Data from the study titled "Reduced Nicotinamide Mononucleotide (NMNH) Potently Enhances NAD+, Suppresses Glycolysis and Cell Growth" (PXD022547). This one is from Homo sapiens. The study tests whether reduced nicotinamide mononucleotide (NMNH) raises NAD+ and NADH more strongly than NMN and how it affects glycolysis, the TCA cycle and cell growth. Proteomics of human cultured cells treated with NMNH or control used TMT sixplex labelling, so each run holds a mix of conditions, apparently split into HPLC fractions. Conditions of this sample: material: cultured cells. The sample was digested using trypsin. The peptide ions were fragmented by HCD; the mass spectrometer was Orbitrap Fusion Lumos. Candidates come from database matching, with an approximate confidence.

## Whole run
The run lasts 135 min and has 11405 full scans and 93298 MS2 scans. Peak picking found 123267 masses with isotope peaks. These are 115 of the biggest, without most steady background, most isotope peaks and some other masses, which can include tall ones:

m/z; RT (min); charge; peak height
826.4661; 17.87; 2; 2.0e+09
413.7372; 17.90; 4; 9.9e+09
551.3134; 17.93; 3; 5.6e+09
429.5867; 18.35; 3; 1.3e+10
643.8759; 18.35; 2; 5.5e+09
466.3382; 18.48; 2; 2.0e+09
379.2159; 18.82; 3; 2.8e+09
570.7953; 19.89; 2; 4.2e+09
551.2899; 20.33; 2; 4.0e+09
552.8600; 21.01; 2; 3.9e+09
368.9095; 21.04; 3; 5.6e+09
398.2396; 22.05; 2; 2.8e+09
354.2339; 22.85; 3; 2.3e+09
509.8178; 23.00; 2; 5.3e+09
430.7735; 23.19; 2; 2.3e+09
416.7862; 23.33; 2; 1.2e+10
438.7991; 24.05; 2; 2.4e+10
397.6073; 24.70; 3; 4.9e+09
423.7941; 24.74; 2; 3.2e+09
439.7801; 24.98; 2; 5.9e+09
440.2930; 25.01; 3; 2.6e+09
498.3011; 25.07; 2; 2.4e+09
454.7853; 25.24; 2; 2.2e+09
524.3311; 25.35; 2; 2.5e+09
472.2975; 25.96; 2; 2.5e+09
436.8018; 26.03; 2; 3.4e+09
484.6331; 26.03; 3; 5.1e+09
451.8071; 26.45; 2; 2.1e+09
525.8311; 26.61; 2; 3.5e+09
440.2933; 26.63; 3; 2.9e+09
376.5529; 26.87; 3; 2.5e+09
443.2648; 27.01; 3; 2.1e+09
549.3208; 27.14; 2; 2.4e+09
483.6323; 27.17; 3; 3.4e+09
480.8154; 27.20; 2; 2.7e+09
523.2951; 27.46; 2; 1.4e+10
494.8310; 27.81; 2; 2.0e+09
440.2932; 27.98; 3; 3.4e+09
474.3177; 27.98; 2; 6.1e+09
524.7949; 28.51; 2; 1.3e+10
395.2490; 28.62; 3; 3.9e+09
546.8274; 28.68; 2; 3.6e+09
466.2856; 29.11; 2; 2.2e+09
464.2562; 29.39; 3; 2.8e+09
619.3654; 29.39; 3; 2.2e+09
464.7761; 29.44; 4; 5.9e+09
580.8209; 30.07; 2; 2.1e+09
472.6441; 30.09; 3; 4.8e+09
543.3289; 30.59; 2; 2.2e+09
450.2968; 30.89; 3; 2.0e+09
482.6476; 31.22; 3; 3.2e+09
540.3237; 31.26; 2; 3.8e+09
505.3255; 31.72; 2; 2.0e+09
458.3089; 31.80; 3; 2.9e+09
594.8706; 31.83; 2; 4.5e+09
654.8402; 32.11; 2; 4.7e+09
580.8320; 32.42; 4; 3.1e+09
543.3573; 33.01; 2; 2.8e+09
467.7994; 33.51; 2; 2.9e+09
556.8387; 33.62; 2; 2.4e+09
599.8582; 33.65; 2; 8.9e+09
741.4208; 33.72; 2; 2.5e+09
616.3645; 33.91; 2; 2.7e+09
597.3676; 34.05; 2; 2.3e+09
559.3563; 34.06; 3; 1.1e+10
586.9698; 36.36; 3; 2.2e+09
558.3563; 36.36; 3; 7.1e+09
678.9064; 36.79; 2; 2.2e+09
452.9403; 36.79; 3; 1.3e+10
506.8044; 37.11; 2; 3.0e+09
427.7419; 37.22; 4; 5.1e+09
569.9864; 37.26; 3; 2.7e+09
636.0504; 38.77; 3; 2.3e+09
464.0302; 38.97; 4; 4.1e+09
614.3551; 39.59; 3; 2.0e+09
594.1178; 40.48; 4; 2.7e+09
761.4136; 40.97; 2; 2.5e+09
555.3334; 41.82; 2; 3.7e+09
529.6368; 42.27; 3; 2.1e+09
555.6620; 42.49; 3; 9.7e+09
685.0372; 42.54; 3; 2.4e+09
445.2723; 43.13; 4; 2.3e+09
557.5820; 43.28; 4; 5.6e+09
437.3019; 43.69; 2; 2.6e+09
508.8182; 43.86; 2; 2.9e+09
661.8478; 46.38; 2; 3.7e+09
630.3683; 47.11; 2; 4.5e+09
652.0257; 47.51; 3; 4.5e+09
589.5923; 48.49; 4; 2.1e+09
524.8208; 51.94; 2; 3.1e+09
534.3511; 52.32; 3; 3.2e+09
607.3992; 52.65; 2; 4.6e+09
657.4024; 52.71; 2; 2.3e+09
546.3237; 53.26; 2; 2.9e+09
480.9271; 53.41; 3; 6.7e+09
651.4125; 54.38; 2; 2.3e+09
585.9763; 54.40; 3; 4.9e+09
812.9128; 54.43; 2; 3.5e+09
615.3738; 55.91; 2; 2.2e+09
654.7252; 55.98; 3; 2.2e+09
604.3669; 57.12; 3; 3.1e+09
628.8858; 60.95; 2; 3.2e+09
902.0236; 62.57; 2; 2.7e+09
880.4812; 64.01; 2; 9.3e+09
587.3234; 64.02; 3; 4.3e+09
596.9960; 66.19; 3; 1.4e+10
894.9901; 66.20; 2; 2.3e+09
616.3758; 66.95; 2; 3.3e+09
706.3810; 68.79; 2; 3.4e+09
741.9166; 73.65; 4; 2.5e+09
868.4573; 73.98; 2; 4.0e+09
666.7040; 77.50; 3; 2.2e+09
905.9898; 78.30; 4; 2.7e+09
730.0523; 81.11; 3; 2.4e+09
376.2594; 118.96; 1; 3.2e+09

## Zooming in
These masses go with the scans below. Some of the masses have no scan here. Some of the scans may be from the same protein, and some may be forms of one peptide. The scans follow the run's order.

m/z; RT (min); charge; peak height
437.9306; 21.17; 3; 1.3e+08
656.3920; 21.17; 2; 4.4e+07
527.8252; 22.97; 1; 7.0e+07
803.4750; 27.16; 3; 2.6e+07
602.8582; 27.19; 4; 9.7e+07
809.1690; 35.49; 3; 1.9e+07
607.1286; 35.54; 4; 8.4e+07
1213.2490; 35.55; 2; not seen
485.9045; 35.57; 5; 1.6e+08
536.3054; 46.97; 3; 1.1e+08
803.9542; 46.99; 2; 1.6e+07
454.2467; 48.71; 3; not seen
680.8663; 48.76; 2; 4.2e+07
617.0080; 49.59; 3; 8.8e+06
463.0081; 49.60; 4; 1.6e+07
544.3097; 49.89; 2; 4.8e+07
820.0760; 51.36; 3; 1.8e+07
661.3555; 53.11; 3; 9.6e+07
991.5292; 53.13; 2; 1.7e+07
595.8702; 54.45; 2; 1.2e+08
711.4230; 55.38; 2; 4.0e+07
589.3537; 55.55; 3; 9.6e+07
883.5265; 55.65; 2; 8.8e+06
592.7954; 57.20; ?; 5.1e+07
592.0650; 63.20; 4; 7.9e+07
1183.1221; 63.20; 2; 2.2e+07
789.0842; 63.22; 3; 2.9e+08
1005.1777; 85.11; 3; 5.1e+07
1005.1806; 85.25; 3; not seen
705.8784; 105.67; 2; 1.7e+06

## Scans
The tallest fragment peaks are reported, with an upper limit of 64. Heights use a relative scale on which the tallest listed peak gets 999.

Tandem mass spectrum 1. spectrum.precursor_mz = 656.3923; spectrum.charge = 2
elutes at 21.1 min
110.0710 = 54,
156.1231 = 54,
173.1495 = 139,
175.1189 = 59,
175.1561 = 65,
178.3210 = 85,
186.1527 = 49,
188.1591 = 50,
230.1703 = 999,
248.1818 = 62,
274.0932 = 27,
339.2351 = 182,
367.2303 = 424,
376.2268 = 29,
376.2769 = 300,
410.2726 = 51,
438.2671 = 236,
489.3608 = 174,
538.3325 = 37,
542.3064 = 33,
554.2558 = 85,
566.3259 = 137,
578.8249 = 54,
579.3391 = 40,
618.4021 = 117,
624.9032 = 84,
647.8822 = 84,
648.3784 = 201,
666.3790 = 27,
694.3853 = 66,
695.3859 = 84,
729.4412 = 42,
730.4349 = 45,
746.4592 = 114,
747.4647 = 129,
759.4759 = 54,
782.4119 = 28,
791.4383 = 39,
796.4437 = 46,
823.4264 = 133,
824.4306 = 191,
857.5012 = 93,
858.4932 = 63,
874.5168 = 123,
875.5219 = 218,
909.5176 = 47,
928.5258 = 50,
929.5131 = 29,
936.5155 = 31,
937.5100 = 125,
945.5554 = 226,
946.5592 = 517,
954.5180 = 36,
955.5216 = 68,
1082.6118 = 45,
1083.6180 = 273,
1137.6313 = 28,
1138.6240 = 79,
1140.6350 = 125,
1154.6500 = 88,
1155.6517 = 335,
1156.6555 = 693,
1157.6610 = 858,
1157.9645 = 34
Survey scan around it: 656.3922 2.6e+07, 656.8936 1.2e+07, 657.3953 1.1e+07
Matched peaks: 110.0710 = imm(H); 230.1703 = tag ion; 339.2351 = a1+; 367.2303 = b1+; 376.2769 = y1+; 410.2726 = a2+; 438.2671 = b2+; 489.3608 = y2+; 538.3325 = a3+; 566.3259 = b3+; 618.4021 = y3+; 647.8822 = prec-NH3++; 694.3853 = b4+; 729.4412 = y4-NH3+; 746.4592 = y4+; 823.4264 = b5+; 857.5012 = y5-NH3+; 874.5168 = y5+; 928.5258 = y6-NH3+; 936.5155 = b6+; 945.5554 = y6+
Candidates, best first:
1. (tmt)-HAQQELK(tmt): 0.99

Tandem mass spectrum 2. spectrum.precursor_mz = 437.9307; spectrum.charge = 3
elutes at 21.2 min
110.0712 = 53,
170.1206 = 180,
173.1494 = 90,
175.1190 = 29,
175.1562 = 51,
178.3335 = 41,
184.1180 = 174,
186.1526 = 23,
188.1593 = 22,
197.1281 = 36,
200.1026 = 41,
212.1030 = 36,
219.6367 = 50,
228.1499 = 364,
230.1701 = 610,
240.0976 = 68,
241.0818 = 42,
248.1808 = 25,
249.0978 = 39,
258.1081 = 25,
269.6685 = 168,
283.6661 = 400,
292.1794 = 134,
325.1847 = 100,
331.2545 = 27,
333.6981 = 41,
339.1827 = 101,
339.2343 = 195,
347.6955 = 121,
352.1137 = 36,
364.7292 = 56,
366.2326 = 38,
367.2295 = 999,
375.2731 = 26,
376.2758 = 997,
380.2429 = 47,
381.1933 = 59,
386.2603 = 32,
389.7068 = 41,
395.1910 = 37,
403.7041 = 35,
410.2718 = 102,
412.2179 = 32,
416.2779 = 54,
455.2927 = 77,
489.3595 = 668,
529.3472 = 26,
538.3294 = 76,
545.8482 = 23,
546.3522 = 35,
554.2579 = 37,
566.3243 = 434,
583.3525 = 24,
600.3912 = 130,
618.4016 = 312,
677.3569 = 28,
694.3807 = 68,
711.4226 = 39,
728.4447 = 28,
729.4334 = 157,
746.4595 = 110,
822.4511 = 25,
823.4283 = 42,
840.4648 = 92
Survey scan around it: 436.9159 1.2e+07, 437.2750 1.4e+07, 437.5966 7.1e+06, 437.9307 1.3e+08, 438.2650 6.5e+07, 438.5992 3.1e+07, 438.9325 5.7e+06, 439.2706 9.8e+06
Same neutral mass as scan 1, at another charge and at about the same time. The peaks in common include scan 1's b1+, b3+, b4+, b5+, y1+, y2+, y3+ and y4+.
Matched peaks: 110.0712 = imm(H); 184.1180 = b1++; 200.1026 = internal AQ; 219.6367 = b2++; 230.1701 = tag ion; 240.0976 = internal QE-H2O; 258.1081 = internal QE; 283.6661 = b3++; 292.1794 = y5+++; 339.1827 = b4-NH3++; 339.2343 = a1+; 347.6955 = b4++; 364.7292 = y4-H2O++; 367.2295 = b1+; 376.2758 = y1+; 403.7041 = b5-NH3++; 410.2718 = a2+; 412.2179 = b5++; 489.3595 = y2+; 538.3294 = a3+; 566.3243 = b3+; 600.3912 = y3-H2O+; 618.4016 = y3+; 677.3569 = b4-NH3+; 694.3807 = b4+; 728.4447 = y4-H2O+; 729.4334 = y4-NH3+; 746.4595 = y4+; 823.4283 = b5+
Candidates, best first:
1. (tmt)-HAQQELK(tmt): 0.99

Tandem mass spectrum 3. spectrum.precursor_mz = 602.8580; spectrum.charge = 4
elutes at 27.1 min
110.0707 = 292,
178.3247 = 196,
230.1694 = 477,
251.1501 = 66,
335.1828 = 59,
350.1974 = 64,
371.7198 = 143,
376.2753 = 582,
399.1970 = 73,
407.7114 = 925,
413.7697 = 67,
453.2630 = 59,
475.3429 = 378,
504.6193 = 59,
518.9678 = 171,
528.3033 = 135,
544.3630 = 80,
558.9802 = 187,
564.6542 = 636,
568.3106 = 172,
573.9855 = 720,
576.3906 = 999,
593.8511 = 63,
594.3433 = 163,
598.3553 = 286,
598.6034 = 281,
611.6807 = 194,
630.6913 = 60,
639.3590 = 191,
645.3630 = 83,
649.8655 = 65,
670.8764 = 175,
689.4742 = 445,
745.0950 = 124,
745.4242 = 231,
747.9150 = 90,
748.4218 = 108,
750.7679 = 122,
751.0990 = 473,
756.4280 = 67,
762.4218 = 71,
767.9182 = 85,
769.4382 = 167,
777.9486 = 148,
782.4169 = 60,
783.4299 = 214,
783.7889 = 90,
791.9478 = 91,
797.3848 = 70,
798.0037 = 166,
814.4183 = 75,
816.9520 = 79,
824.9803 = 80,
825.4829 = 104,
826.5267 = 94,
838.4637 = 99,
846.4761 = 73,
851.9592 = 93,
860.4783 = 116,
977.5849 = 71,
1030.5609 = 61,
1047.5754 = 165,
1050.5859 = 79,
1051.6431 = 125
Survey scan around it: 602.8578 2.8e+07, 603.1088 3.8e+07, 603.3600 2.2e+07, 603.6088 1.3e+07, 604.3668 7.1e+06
Matched peaks: 110.0707 = imm(H); 230.1694 = tag ion; 251.1501 = internal HL; 350.1974 = b6++; 376.2753 = y1+; 399.1970 = b7-NH3++; 407.7114 = b7++; 413.7697 = y5++; 453.2630 = b10+++; 475.3429 = y2+; 504.6193 = b12+++; 528.3033 = b13+++; 544.3630 = internal SVK(tmt); 573.9855 = b14+++; 576.3906 = y3+; 598.3553 = prec-H2O++++; 598.6034 = prec-NH3++++; 611.6807 = b15+++; 645.3630 = b16+++; 670.8764 = b10-NH3++; 689.4742 = y4+; 747.9150 = b12-NH3++; 748.4218 = b12-NH3++ 13C; 756.4280 = b12++; 783.4299 = b13-NH3++; 791.9478 = b13++; 797.3848 = b7-NH3+; 798.0037 = y11++; 814.4183 = b7+; 826.5267 = y5+; 851.9592 = b14-NH3++; 860.4783 = b14++; 1051.6431 = y8+
Candidates, best first:
1. RAVSREDSVK(tmt)PGAHLTVK(tmt): 0.99

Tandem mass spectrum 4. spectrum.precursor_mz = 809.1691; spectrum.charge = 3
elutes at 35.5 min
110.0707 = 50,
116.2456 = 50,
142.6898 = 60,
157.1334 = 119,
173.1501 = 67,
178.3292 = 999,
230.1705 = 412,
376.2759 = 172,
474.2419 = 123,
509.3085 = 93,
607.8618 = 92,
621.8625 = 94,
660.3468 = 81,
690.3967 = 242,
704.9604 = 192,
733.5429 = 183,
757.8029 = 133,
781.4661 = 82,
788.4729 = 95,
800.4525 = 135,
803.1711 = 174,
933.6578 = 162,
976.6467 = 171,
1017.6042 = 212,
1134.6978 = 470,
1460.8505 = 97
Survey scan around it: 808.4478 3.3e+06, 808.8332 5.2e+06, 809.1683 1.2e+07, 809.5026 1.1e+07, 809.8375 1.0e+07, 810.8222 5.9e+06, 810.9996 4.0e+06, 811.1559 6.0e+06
Matched peaks: 110.0707 = imm(H); 230.1705 = tag ion; 376.2759 = y1+; 474.2419 = b2+; 509.3085 = b5++; 621.8625 = b8++; 660.3468 = b4+; 690.3967 = b9++; 704.9604 = y9++; 733.5429 = y2+; 803.1711 = prec-H2O+++; 933.6578 = y4+; 976.6467 = y12++; 1017.6042 = b5+
Candidates, best first:
1. (tmt)-EDSVK(tmt)PGAHLTVK(tmt)K(tmt): 0.99

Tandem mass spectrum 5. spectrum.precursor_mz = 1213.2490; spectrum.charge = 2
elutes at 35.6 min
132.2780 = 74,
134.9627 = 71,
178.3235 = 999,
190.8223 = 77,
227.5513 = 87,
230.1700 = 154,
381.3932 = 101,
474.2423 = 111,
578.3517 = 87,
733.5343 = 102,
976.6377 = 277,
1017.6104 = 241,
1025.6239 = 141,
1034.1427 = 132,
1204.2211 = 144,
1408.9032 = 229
Same neutral mass as scan 4, in a different charge state and at about the same time. Recurring here: that scan's b2+, b5+, y2+ and y12++.
Matched peaks: 230.1700 = tag ion; 474.2423 = b2+; 733.5343 = y2+; 976.6377 = y12++; 1017.6104 = b5+; 1025.6239 = b13++; 1034.1427 = y13++; 1408.9032 = y9+
Candidates, best first:
1. (tmt)-EDSVK(tmt)PGAHLTVK(tmt)K(tmt): 0.90

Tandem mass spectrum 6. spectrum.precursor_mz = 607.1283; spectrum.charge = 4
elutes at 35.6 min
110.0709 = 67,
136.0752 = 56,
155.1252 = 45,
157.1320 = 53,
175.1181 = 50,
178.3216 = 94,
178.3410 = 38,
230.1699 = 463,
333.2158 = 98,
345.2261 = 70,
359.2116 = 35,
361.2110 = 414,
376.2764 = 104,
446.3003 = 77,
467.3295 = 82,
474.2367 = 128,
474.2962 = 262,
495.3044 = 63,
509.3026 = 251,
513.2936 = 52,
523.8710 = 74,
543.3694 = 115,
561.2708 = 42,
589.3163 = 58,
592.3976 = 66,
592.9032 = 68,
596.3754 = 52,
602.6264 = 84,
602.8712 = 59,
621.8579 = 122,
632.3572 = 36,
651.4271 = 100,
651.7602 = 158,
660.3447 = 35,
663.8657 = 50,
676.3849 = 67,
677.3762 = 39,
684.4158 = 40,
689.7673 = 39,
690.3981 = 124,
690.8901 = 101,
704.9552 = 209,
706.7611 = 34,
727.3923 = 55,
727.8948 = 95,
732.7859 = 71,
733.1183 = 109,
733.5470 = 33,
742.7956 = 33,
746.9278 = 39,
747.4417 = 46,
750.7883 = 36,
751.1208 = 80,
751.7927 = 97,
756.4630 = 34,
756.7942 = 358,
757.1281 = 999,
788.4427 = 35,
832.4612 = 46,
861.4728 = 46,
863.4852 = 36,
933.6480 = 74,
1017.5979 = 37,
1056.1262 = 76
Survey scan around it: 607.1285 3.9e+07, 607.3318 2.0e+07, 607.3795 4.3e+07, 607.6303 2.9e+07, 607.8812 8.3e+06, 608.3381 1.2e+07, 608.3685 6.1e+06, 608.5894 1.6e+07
The same neutral mass as scan 4, in a different charge state and at about the same time. Recurring here: scan 4's b4+, b5+, b5++, b8++, b9++, y1+, y4+ and y9++.
Matched peaks: 110.0709 = imm(H); 230.1699 = tag ion; 359.2116 = b1+; 376.2764 = y1+; 467.3295 = y4++; 474.2367 = b2+; 509.3026 = b5++; 523.8710 = y5++; 561.2708 = b3+; 592.3976 = y6++; 592.9032 = y6++ 13C; 602.6264 = prec-H2O++++; 602.8712 = prec-NH3++++; 621.8579 = b8++; 651.4271 = y12+++; 651.7602 = y12+++ 13C; 660.3447 = b4+; 689.7673 = y13+++; 690.3981 = b9++; 704.9552 = y9++; 746.9278 = b10++; 788.4427 = b11-H2O++; 933.6480 = y4+; 1017.5979 = b5+
Candidates, best first:
1. (tmt)-EDSVK(tmt)PGAHLTVK(tmt)K(tmt): 0.99

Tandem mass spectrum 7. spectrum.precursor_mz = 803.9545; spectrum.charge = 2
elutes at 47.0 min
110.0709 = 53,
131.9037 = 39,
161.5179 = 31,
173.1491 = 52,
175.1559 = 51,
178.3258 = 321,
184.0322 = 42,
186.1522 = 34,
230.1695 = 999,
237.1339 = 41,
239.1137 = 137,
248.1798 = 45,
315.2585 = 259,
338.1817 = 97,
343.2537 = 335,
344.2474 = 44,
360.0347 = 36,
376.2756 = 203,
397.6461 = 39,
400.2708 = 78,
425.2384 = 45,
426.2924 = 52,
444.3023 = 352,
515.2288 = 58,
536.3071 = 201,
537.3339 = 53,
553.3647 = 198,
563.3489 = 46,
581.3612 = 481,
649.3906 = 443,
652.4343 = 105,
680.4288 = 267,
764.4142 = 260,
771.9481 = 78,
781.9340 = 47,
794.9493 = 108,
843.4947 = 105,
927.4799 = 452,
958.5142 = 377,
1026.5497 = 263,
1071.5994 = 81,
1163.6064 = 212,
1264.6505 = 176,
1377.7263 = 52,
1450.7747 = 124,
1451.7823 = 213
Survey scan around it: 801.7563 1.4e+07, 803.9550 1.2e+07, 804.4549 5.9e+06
Matched peaks: 110.0709 = imm(H); 230.1695 = tag ion; 237.1339 = internal HV; 239.1137 = internal TH; 315.2585 = a1+; 338.1817 = internal THV; 343.2537 = b1+; 376.2756 = y1+; 426.2924 = b2-H2O+; 444.3023 = b2+; 536.3071 = y2+; 553.3647 = a3+; 563.3489 = b3-H2O+; 581.3612 = b3+; 649.3906 = y3+; 652.4343 = a4+; 680.4288 = b4+; 764.4142 = y4+; 794.9493 = prec-H2O++; 843.4947 = b5+; 927.4799 = y5+; 958.5142 = b6+; 1026.5497 = y6+; 1071.5994 = b7+; 1163.6064 = y7+; 1264.6505 = y8+
Candidates, best first:
1. (tmt)-LTHVYDLC(cam)K(tmt): 0.99

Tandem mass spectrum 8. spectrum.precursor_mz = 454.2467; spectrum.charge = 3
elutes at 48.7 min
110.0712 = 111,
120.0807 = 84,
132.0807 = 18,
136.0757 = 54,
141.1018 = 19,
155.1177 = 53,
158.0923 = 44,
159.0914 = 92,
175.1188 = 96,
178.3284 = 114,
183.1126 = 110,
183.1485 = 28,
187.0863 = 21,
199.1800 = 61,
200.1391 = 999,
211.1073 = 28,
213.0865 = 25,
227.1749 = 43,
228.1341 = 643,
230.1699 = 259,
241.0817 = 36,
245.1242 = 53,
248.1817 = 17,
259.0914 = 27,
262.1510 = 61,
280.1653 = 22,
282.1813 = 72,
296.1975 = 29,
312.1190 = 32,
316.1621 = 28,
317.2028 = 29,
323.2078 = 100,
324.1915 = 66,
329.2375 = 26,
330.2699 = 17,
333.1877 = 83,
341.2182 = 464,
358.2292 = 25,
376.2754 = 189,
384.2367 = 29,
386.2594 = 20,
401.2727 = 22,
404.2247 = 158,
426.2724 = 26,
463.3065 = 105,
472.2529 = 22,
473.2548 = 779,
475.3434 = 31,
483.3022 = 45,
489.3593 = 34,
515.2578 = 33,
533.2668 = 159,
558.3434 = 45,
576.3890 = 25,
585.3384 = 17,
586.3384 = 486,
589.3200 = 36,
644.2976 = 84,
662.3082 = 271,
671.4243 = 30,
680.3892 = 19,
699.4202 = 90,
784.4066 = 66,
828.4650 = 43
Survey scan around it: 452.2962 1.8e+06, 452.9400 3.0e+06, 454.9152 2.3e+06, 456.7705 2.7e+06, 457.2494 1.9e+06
Matched peaks: 158.0923 = y1-NH3+; 175.1188 = y1+; 230.1699 = tag ion; 245.1242 = y2-NH3+; 262.1510 = y2+; 316.1621 = y3-NH3+; 333.1877 = y3+; 358.2292 = b2+; 404.2247 = y4+; 473.2548 = b3+; 515.2578 = y5-H2O+; 533.2668 = y5+; 558.3434 = a4+; 586.3384 = b4+; 644.2976 = y6-H2O+; 662.3082 = y6+; 671.4243 = a5+; 699.4202 = b5+; 828.4650 = b6+
Candidates, best first:
1. (tmt)-GADLIEEAASR: 0.99

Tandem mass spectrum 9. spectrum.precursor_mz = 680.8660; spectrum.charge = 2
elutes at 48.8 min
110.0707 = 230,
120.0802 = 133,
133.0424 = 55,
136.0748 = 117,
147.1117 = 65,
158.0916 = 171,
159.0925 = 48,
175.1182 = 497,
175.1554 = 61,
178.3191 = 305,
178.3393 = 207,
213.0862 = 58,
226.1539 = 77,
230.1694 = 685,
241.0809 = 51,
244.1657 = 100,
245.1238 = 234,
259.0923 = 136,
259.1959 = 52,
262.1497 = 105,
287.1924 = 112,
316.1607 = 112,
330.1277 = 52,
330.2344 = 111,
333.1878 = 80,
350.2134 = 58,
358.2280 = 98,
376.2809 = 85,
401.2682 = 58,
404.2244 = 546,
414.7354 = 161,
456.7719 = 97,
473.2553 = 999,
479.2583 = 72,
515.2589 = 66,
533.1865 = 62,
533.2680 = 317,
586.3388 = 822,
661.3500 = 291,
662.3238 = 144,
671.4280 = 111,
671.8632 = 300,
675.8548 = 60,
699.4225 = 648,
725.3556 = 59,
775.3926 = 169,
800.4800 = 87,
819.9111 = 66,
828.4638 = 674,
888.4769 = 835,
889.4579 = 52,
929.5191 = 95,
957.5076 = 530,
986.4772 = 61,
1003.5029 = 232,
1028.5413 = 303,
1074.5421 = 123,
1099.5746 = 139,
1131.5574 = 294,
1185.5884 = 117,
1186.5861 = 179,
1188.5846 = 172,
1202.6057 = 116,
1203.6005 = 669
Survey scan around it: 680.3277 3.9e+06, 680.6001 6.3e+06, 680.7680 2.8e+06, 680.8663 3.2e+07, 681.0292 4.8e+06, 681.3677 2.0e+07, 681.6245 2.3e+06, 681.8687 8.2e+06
Same neutral mass as scan 8, at another charge and at about the same time. The peaks in common include scan 8's b4+, b5+, b6+, y1+, y2+, y3+, y4+ and y5+.
Matched peaks: 158.0916 = y1-NH3+; 175.1182 = y1+; 230.1694 = tag ion; 241.0809 = internal EE-H2O; 245.1238 = y2-NH3+; 259.0923 = internal EE; 259.1959 = a1+; 262.1497 = y2+; 287.1924 = b1+; 316.1607 = y3-NH3+; 330.1277 = internal EEA; 330.2344 = a2+; 333.1878 = y3+; 358.2280 = b2+; 404.2244 = y4+; 473.2553 = b3+; 515.2589 = y5-H2O+; 533.2680 = y5+; 586.3388 = b4+; 671.4280 = a5+; 671.8632 = prec-H2O++; 699.4225 = b5+; 775.3926 = y7+; 828.4638 = b6+; 888.4769 = y8+; 957.5076 = b7+; 986.4772 = y9-NH3+; 1003.5029 = y9+; 1028.5413 = b8+; 1074.5421 = y10+; 1099.5746 = b9+
Candidates, best first:
1. (tmt)-GADLIEEAASR: 0.99

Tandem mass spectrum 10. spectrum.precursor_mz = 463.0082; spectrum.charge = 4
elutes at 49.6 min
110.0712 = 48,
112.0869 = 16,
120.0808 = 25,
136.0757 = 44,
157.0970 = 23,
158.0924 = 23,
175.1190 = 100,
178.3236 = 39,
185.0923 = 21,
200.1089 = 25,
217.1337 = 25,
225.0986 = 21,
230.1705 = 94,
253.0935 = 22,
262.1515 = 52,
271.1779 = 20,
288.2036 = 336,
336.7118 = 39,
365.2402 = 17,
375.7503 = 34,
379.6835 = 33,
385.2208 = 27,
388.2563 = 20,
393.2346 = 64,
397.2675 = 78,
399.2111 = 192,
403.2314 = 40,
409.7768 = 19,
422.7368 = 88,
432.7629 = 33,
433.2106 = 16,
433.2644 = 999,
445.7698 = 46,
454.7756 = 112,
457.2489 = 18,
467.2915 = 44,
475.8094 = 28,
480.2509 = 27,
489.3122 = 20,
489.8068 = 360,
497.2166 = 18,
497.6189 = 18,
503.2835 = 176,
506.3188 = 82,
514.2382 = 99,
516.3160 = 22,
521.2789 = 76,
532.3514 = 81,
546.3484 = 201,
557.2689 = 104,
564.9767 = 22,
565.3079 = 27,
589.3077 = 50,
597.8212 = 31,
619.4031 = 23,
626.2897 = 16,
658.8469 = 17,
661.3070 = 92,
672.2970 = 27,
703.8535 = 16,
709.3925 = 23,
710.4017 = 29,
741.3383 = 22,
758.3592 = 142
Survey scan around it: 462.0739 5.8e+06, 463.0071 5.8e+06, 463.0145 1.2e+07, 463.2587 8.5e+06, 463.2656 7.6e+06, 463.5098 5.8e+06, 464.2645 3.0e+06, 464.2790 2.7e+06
Matched peaks: 112.0869 = imm(R-NH3); 136.0757 = imm(Y); 158.0924 = y1-NH3+; 175.1190 = y1+; 230.1705 = tag ion; 271.1779 = y2-NH3+; 288.2036 = y2+; 336.7118 = y5++; 365.2402 = a1+; 385.2208 = y3-H2O+; 388.2563 = b4++; 393.2346 = b1+; 403.2314 = y3+; 422.7368 = y7++; 445.7698 = b5++; 480.2509 = y8++; 503.2835 = b6++; 506.3188 = b2+; 516.3160 = y4+; 521.2789 = b11+++; 589.3077 = b8++; 619.4031 = b3+; 658.8469 = b9-NH3++
Candidates, best first:
1. (tmt)-YIIRDN(deam)GDRIDLR: 0.99

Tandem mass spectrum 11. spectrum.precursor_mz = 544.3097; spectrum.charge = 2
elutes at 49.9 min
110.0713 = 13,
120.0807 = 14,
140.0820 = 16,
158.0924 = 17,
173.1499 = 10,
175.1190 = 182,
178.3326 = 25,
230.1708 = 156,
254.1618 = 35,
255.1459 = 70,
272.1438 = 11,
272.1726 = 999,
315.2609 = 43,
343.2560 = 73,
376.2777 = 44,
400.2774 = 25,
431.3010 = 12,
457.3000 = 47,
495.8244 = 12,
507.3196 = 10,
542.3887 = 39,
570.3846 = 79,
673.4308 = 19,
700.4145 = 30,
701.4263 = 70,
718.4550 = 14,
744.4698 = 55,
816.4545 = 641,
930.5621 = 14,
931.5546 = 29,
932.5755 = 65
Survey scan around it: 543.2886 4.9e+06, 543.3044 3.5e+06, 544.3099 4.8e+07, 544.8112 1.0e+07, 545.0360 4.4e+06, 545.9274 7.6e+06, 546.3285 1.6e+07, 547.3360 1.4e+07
Matched peaks: 158.0924 = y1-NH3+; 175.1190 = y1+; 230.1708 = tag ion; 254.1618 = y2-H2O+; 255.1459 = y2-NH3+; 272.1726 = y2+; 315.2609 = a1+; 343.2560 = b1+; 400.2774 = b2+; 457.3000 = b3+; 542.3887 = a4+; 570.3846 = b4+; 673.4308 = a5+; 701.4263 = b5+; 816.4545 = b6+
Candidates, best first:
1. (tmt)-LGGLMDPR: 0.99

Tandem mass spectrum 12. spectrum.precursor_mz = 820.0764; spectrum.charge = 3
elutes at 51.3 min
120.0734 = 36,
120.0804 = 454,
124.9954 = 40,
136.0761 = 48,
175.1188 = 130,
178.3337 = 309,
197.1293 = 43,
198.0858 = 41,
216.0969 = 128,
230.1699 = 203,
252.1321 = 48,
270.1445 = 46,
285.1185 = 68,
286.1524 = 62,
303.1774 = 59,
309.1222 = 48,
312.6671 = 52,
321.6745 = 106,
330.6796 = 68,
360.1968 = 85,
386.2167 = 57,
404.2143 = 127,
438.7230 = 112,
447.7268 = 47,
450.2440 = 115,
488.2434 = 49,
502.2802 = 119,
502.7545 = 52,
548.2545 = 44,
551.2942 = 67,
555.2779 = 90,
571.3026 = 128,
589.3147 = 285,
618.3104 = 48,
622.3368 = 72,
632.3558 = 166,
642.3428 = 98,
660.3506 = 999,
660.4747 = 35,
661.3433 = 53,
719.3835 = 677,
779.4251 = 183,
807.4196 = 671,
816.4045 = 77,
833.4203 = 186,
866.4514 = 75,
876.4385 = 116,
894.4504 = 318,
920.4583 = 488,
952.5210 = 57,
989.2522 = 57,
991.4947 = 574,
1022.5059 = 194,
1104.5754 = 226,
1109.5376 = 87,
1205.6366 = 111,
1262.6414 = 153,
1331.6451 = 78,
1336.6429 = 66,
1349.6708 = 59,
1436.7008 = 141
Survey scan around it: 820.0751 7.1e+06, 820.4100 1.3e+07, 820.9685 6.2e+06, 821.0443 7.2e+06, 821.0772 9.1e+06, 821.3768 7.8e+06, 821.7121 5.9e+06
Matched peaks: 120.0804 = imm(F); 175.1188 = y1+; 198.0858 = internal SQ-H2O; 216.0969 = internal SQ; 230.1699 = tag ion; 252.1321 = internal PAT-H2O; 270.1445 = internal PAT; 286.1524 = y2-NH3+; 303.1774 = y2+; 360.1968 = y6++; 450.2440 = y3+; 502.2802 = b4+; 551.2942 = y4+; 571.3026 = b5-H2O+; 589.3147 = b5+; 622.3368 = y5+; 632.3558 = a6+; 642.3428 = b6-H2O+; 660.3506 = b6+; 719.3835 = y6+; 779.4251 = a7+; 807.4196 = b7+; 816.4045 = y7-NH3+; 833.4203 = y7+; 866.4514 = a8+; 876.4385 = b8-H2O+; 894.4504 = b8+; 920.4583 = y8+; 991.4947 = y9+; 1022.5059 = b9+; 1104.5754 = y10+; 1109.5376 = b10+; 1205.6366 = y11+; 1262.6414 = y12+; 1331.6451 = y13-H2O+; 1336.6429 = b13-H2O+; 1349.6708 = y13+; 1436.7008 = y14+
Candidates, best first:
1. (tmt)-GAGSSAFSQSSGTLASNPATFQR: 0.99

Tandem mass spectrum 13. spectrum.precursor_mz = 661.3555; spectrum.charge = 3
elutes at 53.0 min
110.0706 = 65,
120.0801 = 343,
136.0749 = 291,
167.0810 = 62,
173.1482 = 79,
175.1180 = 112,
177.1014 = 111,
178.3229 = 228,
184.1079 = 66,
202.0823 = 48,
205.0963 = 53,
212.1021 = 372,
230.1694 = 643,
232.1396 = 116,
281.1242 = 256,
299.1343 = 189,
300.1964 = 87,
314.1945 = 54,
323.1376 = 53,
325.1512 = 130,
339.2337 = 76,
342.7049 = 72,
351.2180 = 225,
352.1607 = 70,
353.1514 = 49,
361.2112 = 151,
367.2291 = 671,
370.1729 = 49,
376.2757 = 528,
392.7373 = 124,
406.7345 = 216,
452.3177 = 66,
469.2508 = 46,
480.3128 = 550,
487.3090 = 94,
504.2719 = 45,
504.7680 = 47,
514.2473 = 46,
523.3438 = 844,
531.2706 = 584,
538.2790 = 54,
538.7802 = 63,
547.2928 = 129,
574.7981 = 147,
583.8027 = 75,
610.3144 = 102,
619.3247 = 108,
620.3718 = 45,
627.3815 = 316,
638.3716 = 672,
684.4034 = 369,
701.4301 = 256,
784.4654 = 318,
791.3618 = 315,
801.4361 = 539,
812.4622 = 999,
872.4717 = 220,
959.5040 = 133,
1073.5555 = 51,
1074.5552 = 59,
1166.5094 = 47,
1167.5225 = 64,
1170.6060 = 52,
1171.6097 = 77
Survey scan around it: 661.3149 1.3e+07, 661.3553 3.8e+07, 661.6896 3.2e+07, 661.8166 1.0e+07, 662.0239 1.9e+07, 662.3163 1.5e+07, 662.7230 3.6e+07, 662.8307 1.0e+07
Matched peaks: 110.0706 = imm(H); 120.0801 = imm(F); 136.0749 = imm(Y); 177.1014 = internal FG-CO; 184.1079 = internal PN-CO; 202.0823 = internal NS; 205.0963 = internal FG; 212.1021 = internal PN; 230.1694 = tag ion; 281.1242 = internal PNS-H2O; 299.1343 = internal PNS; 314.1945 = b3++; 339.2337 = a1+; 342.7049 = b4++; 367.2291 = b1+; 370.1729 = internal PNSA; 376.2757 = y1+; 406.7345 = b5++; 452.3177 = a2+; 480.3128 = b2+; 523.3438 = y2+; 627.3815 = b3+; 638.3716 = y3+; 684.4034 = b4+; 784.4654 = a5+; 801.4361 = y4+; 812.4622 = b5+; 872.4717 = y5+; 959.5040 = y6+; 1073.5555 = y7+; 1074.5552 = y7+ 13C; 1170.6060 = y8+
Candidates, best first:
1. (tmt)-HLFGQPNSAYDFK(tmt): 0.99

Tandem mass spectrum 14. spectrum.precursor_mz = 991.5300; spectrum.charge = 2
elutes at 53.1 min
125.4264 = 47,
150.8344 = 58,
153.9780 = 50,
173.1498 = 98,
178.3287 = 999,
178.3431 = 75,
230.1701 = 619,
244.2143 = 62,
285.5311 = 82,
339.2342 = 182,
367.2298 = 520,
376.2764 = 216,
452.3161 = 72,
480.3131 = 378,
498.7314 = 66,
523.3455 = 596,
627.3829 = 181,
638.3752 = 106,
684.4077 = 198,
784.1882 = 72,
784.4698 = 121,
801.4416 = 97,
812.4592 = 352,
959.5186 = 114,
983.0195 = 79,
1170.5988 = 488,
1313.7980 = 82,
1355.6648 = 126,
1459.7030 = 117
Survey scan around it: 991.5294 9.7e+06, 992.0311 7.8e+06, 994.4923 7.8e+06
The same neutral mass as scan 13, at another charge and at about the same time. Shared peaks include that scan's b4+, b5+, y1+, y2+, y3+, y4+, y6+ and y8+.
Matched peaks: 230.1701 = tag ion; 339.2342 = a1+; 367.2298 = b1+; 376.2764 = y1+; 452.3161 = a2+; 480.3131 = b2+; 523.3455 = y2+; 627.3829 = b3+; 638.3752 = y3+; 684.4077 = b4+; 784.4698 = a5+; 801.4416 = y4+; 812.4592 = b5+; 959.5186 = y6+; 983.0195 = prec-NH3++; 1170.5988 = y8+; 1355.6648 = y10+; 1459.7030 = b11+
Candidates, best first:
1. (tmt)-HLFGQPNSAYDFK(tmt): 0.99

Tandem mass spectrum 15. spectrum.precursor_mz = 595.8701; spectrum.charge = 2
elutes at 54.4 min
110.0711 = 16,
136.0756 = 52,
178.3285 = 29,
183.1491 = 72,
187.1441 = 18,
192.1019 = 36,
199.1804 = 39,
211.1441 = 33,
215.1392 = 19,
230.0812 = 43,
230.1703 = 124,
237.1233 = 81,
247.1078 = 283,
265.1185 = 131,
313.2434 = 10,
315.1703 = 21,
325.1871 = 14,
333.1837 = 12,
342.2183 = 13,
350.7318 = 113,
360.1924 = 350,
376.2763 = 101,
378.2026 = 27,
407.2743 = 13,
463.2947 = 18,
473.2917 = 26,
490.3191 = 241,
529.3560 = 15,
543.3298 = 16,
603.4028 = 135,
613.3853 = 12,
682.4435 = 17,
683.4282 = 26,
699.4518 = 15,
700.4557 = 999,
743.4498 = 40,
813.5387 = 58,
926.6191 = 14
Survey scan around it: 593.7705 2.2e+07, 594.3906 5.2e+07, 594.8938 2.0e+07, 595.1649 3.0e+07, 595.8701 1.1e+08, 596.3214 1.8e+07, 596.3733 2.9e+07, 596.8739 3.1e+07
Matched peaks: 136.0756 = imm(Y); 183.1491 = internal IP-CO; 187.1441 = internal TI-CO; 211.1441 = internal IP; 215.1392 = internal TI; 230.1703 = tag ion; 237.1233 = a2+; 247.1078 = b2-H2O+; 265.1185 = b2+; 325.1871 = internal PLN; 342.2183 = y4-NH3++; 350.7318 = y4++; 360.1924 = b3-H2O+; 376.2763 = y1+; 378.2026 = b3+; 407.2743 = y5++; 473.2917 = y2-NH3+; 490.3191 = y2+; 603.4028 = y3+; 682.4435 = y4-H2O+; 683.4282 = y4-NH3+; 700.4557 = y4+; 813.5387 = y5+; 926.6191 = y6+
Candidates, best first:
1. YTIIPLNK(tmt): 0.99

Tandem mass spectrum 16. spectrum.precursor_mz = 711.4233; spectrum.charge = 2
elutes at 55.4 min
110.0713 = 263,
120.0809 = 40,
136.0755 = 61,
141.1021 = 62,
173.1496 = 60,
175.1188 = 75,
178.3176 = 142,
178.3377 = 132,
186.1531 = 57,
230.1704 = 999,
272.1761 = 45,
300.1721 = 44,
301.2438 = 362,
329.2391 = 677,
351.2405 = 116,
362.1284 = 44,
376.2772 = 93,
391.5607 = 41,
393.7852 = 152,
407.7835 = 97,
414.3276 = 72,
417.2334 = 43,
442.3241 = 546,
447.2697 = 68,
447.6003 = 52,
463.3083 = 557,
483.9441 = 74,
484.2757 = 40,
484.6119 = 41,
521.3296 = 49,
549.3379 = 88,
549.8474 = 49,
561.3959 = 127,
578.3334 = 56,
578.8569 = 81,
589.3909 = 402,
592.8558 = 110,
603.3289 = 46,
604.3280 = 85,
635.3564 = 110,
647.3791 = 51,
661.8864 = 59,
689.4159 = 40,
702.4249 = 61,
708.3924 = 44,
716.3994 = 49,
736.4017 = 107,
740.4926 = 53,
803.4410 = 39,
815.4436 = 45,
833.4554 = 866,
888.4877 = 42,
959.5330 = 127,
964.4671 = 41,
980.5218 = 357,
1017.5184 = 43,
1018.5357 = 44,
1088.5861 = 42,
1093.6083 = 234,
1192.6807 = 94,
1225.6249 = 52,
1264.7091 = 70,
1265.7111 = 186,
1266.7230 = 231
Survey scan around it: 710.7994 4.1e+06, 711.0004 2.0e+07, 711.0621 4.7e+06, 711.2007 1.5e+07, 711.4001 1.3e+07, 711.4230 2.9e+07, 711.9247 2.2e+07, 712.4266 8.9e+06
Matched peaks: 120.0809 = imm(F); 230.1704 = tag ion; 301.2438 = a1+; 329.2391 = b1+; 376.2772 = y1+; 414.3276 = a2+; 417.2334 = y6++; 442.3241 = b2+; 463.3083 = y2+; 561.3959 = a3+; 578.3334 = y3+; 589.3909 = b3+; 635.3564 = y4+; 702.4249 = prec-H2O++; 736.4017 = y5+; 815.4436 = y6-H2O+; 833.4554 = y6+; 959.5330 = b7+; 980.5218 = y7+; 1093.6083 = y8+
Candidates, best first:
1. (tmt)-VIFPTGDSK(tmt): 0.99

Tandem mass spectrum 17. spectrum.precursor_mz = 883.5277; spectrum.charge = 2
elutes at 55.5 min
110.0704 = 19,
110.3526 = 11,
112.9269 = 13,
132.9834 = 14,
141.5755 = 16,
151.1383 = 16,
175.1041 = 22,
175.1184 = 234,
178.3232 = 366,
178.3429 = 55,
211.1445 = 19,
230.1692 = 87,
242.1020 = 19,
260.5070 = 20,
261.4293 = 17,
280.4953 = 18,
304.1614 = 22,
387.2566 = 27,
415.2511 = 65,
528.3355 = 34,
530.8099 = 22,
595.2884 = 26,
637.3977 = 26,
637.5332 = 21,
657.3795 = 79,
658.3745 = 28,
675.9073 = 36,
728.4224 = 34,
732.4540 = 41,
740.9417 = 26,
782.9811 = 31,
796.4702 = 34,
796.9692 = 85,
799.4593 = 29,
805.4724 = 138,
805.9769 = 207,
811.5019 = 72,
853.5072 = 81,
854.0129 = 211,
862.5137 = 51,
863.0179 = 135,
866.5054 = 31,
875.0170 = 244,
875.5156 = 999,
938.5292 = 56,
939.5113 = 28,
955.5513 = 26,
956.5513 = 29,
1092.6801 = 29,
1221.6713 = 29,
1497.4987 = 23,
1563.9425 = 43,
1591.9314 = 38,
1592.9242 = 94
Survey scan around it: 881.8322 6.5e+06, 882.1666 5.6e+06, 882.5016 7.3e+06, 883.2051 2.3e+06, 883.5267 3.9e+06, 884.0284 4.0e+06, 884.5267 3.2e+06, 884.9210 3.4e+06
Matched peaks: 175.1184 = y1+; 230.1692 = tag ion; 304.1614 = y2+; 387.2566 = a2+; 415.2511 = b2+; 528.3355 = b3+; 657.3795 = b4+; 728.4224 = b5+; 796.4702 = b13++; 799.4593 = b6+; 811.5019 = y7+; 875.0170 = prec-NH3++; 938.5292 = b7-NH3+; 955.5513 = b7+; 956.5513 = b7+ 13C; 1563.9425 = a13+; 1591.9314 = b13+
Candidates, best first:
1. (tmt)-GQLEAARPLLALER: 0.99

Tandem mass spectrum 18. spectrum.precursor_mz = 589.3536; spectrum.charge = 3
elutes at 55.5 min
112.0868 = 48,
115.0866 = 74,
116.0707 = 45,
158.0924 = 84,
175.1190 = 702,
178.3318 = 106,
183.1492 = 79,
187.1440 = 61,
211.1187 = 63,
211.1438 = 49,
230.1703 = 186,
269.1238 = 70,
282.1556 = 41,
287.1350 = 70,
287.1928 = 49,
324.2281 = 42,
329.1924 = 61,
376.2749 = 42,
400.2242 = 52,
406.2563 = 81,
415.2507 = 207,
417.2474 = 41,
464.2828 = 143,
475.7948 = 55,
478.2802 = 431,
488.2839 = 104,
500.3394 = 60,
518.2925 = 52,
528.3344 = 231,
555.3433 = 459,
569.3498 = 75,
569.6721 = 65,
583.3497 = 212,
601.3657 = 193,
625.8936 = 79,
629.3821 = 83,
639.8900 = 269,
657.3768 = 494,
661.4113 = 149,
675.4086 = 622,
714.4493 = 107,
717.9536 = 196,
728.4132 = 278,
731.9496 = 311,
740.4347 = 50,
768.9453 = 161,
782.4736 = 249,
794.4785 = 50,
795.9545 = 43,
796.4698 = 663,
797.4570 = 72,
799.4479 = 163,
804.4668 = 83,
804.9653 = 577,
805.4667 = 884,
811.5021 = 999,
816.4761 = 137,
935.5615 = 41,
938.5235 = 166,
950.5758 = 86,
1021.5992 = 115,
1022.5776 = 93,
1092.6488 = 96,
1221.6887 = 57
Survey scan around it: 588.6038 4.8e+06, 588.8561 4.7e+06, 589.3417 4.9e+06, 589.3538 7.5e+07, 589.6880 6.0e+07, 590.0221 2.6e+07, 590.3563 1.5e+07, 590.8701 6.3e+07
Same neutral mass as scan 17, at another charge and at about the same time. Shared peaks include scan 17's b2+, b3+, b4+, b5+, b6+, b13++, y1+ and y7+.
Matched peaks: 112.0868 = imm(R-NH3); 158.0924 = y1-NH3+; 175.1190 = y1+; 183.1492 = internal PL-CO; 211.1438 = internal PL; 230.1703 = tag ion; 287.1350 = y2-NH3+; 287.1928 = b1+; 324.2281 = internal PLL; 406.2563 = y7++; 415.2507 = b2+; 417.2474 = y3+; 475.7948 = y8-NH3++; 478.2802 = b7++; 488.2839 = y4+; 500.3394 = a3+; 518.2925 = b8-NH3++; 528.3344 = b3+; 555.3433 = y10++; 583.3497 = b9++; 601.3657 = y5+; 629.3821 = a4+; 639.8900 = b10++; 657.3768 = b4+; 675.4086 = b11++; 714.4493 = y6+; 728.4132 = b5+; 731.9496 = b12++; 740.4347 = y13++; 794.4785 = y7-NH3+; 796.4698 = b13++; 799.4479 = b6+; 811.5021 = y7+; 938.5235 = b7-NH3+; 950.5758 = y8-NH3+; 1092.6488 = y10-NH3+; 1221.6887 = y11-NH3+
Candidates, best first:
1. (tmt)-GQLEAARPLLALER: 0.99

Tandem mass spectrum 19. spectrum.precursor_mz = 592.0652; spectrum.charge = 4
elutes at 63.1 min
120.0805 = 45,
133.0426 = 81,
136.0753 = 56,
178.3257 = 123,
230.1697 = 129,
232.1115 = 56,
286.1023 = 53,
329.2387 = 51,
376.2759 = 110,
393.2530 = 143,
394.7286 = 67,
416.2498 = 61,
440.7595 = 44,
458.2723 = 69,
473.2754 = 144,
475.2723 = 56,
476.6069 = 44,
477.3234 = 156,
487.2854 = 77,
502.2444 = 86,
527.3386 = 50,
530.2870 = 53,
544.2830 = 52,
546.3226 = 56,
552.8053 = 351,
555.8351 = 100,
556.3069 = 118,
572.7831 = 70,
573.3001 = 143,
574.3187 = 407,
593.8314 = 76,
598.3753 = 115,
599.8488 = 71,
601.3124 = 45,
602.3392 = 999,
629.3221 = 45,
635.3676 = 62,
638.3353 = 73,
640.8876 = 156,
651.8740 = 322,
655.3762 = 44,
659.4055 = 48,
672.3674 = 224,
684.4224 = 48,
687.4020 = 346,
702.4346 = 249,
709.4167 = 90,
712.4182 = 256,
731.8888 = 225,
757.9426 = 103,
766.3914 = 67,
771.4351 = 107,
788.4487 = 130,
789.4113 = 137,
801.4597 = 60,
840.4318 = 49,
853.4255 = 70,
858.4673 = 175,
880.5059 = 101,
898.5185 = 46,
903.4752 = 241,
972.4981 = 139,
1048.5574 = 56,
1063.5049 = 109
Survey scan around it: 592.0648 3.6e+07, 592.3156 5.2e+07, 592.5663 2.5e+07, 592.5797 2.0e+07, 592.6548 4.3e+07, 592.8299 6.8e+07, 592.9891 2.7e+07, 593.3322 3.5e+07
Matched peaks: 133.0426 = imm(C(cam)); 230.1697 = tag ion; 376.2759 = y1+; 416.2498 = b1+; 473.2754 = b2+; 477.3234 = y2+; 487.2854 = y6++; 502.2444 = internal VMRD; 546.3226 = a3+; 552.8053 = y7++; 556.3069 = b3-H2O+; 574.3187 = b3+; 593.8314 = y8-NH3++; 602.3392 = y8++; 651.8740 = y9++; 659.4055 = a4+; 684.4224 = y4-H2O+; 687.4020 = b4+; 702.4346 = y4+; 731.8888 = y10++; 788.4487 = b5+; 903.4752 = b6+; 1063.5049 = b7+
Candidates, best first:
1. (tmt)-WGTLTDC(cam)VVMRDPQTK(tmt): 0.99

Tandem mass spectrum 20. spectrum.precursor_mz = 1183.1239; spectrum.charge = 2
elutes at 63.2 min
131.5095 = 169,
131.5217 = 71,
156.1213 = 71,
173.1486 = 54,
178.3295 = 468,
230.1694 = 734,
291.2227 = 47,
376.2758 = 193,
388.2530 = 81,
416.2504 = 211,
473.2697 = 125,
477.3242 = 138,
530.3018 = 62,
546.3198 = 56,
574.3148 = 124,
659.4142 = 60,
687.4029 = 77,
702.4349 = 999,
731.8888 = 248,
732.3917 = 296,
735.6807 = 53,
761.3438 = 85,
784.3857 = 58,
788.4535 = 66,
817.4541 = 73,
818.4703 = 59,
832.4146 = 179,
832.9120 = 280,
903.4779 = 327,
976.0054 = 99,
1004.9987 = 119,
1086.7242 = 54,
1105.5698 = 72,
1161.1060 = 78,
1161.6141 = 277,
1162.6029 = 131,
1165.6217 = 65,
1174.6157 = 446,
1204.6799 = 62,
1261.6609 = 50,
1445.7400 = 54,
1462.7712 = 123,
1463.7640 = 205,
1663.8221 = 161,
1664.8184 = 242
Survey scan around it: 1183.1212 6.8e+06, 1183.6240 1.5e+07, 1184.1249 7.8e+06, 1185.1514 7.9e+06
Same neutral mass as scan 19, in a different charge state and at about the same time. Shared peaks include scan 19's b3+, b4+, b5+, b6+, y1+, y2+, y4+ and y10++.
Matched peaks: 230.1694 = tag ion; 376.2758 = y1+; 388.2530 = a1+; 416.2504 = b1+; 473.2697 = b2+; 477.3242 = y2+; 546.3198 = a3+; 574.3148 = b3+; 687.4029 = b4+; 702.4349 = y4+; 731.8888 = y10++; 732.3917 = y10++ 13C; 788.4535 = b5+; 817.4541 = y5+; 832.4146 = b12++; 832.9120 = b12++ 13C; 903.4779 = b6+; 1174.6157 = prec-NH3++; 1445.7400 = y10-NH3+; 1462.7712 = y10+; 1463.7640 = y10+ 13C; 1663.8221 = b12+; 1664.8184 = b12+ 13C
Candidates, best first:
1. (tmt)-WGTLTDC(cam)VVMRDPQTK(tmt): 0.99

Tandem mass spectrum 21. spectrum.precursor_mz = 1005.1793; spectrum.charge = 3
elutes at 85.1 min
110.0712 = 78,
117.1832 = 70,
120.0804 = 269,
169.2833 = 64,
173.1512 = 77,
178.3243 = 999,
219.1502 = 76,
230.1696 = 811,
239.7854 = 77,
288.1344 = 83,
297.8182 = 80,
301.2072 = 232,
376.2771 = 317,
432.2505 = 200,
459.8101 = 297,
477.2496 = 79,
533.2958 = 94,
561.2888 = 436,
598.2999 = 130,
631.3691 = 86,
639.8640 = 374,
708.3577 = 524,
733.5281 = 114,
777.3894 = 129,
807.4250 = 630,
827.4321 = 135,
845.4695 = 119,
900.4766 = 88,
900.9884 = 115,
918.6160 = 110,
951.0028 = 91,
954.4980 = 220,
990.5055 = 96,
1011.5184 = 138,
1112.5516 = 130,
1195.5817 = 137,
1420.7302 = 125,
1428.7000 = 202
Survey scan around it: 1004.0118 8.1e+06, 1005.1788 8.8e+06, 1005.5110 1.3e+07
Matched peaks: 120.0804 = imm(F); 230.1696 = tag ion; 301.2072 = b1+; 376.2771 = y1+; 432.2505 = b2+; 459.8101 = y4++; 533.2958 = a3+; 561.2888 = b3+; 639.8640 = y7++; 708.3577 = b4+; 733.5281 = y2+; 777.3894 = y9++; 807.4250 = b5+; 900.4766 = y11++; 918.6160 = y4+; 951.0028 = y12++; 954.4980 = b6+; 1011.5184 = b7+; 1112.5516 = b8+; 1195.5817 = b9-H2O+
Candidates, best first:
1. (tmt)-AMEFVFGTTFVC(cam)DNMDNAK(tmt)K(tmt) via the M+1 peak: 0.99

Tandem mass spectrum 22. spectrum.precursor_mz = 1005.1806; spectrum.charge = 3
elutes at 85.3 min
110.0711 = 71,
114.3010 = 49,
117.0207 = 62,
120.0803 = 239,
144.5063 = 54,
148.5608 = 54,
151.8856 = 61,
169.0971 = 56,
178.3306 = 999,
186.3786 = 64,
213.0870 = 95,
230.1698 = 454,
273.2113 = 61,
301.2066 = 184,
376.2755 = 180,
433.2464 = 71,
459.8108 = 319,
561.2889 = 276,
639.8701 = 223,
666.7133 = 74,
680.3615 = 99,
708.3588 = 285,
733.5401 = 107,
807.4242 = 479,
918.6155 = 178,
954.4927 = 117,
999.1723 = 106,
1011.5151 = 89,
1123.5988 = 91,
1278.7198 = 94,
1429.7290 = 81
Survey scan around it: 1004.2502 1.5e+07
Matched peaks: 120.0803 = imm(F); 230.1698 = tag ion; 273.2113 = a1+; 301.2066 = b1+; 376.2755 = y1+; 459.8108 = y4++; 561.2889 = b3+; 639.8701 = y7++; 680.3615 = a4+; 708.3588 = b4+; 733.5401 = y2+; 807.4242 = b5+; 918.6155 = y4+; 954.4927 = b6+; 999.1723 = prec-NH3+++; 1011.5151 = b7+; 1278.7198 = y7+
Candidates, best first:
1. (tmt)-AMEFVFGTTFVC(cam)DNMDNAK(tmt)K(tmt) via the M+1 peak: 0.99

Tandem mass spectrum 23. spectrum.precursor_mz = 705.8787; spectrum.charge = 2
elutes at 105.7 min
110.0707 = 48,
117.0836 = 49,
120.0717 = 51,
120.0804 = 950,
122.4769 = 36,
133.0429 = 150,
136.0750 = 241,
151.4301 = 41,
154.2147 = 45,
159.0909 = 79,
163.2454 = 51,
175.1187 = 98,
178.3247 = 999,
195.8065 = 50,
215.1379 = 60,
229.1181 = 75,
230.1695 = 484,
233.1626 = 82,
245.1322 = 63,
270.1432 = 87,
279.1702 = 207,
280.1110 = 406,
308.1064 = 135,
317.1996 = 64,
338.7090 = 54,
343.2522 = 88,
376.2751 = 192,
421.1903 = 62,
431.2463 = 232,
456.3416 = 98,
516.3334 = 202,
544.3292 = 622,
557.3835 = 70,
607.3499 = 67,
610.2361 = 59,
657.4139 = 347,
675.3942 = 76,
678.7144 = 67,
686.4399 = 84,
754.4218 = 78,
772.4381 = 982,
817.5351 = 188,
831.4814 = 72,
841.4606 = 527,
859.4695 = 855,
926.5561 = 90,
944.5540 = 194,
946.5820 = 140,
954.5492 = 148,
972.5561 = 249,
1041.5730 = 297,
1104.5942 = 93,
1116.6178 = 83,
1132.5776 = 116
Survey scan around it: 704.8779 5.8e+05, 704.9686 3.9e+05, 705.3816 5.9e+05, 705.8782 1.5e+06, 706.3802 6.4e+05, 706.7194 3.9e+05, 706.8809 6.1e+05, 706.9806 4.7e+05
Matched peaks: 120.0804 = imm(F); 133.0429 = imm(C(cam)); 229.1181 = internal LD; 230.1695 = tag ion; 279.1702 = y2+; 280.1110 = internal C(cam)F-CO; 308.1064 = internal C(cam)F; 317.1996 = b1+; 421.1903 = y3-H2O+; 431.2463 = b2+; 516.3334 = a3+; 544.3292 = b3+; 657.4139 = b4+; 754.4218 = b5-H2O+; 772.4381 = b5+; 831.4814 = a6+; 841.4606 = b6-H2O+; 859.4695 = b6+; 954.5492 = b7-H2O+; 972.5561 = b7+; 1104.5942 = a8+; 1132.5776 = b8+
Candidates, best first:
1. (tmt)-SNILDSIC(cam)FL: 0.99

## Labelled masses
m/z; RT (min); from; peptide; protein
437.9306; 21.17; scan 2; (tmt)-HAQQELK(tmt); SMC2
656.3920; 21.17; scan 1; (tmt)-HAQQELK(tmt); SMC2
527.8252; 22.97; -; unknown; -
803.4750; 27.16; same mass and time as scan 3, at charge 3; RAVSREDSVK(tmt)PGAHLTVK(tmt); HNRNPA3
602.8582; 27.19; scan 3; RAVSREDSVK(tmt)PGAHLTVK(tmt); HNRNPA3
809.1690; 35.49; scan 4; (tmt)-EDSVK(tmt)PGAHLTVK(tmt)K(tmt); HNRNPA3
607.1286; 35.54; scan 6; (tmt)-EDSVK(tmt)PGAHLTVK(tmt)K(tmt); HNRNPA3
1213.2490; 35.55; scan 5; (tmt)-EDSVK(tmt)PGAHLTVK(tmt)K(tmt); HNRNPA3
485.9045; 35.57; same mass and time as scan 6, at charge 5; (tmt)-EDSVK(tmt)PGAHLTVK(tmt)K(tmt); HNRNPA3
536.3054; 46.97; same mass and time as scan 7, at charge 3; (tmt)-LTHVYDLC(cam)K(tmt); POLR2A
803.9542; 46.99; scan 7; (tmt)-LTHVYDLC(cam)K(tmt); POLR2A
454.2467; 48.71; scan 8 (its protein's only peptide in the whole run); (tmt)-GADLIEEAASR; AKAP13 (rests on one peptide)
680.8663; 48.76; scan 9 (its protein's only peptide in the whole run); (tmt)-GADLIEEAASR; AKAP13 (rests on one peptide)
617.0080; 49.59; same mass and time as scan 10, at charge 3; (tmt)-YIIRDN(deam)GDRIDLR; POLR2A
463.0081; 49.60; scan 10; (tmt)-YIIRDN(deam)GDRIDLR; POLR2A
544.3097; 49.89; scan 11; (tmt)-LGGLMDPR; POLR2A
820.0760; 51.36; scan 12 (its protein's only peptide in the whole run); (tmt)-GAGSSAFSQSSGTLASNPATFQR; DERPC (rests on one peptide)
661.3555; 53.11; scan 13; (tmt)-HLFGQPNSAYDFK(tmt); SMC2
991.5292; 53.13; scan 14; (tmt)-HLFGQPNSAYDFK(tmt); SMC2
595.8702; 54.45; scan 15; YTIIPLNK(tmt); SMC2
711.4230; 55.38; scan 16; (tmt)-VIFPTGDSK(tmt); POLR2A
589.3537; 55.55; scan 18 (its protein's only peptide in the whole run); (tmt)-GQLEAARPLLALER; TNFAIP2 (rests on one peptide)
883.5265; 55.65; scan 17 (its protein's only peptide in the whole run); (tmt)-GQLEAARPLLALER; TNFAIP2 (rests on one peptide)
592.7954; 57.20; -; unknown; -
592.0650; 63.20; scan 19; (tmt)-WGTLTDC(cam)VVMRDPQTK(tmt); HNRNPA3
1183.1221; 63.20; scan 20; (tmt)-WGTLTDC(cam)VVMRDPQTK(tmt); HNRNPA3
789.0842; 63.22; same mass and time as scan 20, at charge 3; (tmt)-WGTLTDC(cam)VVMRDPQTK(tmt); HNRNPA3
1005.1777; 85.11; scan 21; (tmt)-AMEFVFGTTFVC(cam)DNMDNAK(tmt)K(tmt) via the M+1 peak; SMC2
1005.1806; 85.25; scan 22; (tmt)-AMEFVFGTTFVC(cam)DNMDNAK(tmt)K(tmt) via the M+1 peak; SMC2
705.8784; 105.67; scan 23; (tmt)-SNILDSIC(cam)FL; SMC2

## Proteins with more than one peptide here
- Scans 1, 2, 13, 14, 15, 21, 22 and 23: 5 peptides of Structural maintenance of chromosomes protein 2 (SMC2, O95347). These scans cover residues 39-48, 425-431, 573-580, 619-638 and 946-958 of its 1197 residues.
- Scans 3, 4, 5, 6, 19 and 20: 3 peptides of Heterogeneous nuclear ribonucleoprotein A3 (HNRNPA3, P51991). These scans cover residues 58-73 and 109-127 of its 378 residues.
- Scans 7, 10, 11 and 16: 4 peptides of DNA-directed RNA polymerase II subunit RPB1 (POLR2A, P24928). These scans cover residues 54-61, 141-149, 418-430 and 968-976 of its 1970 residues.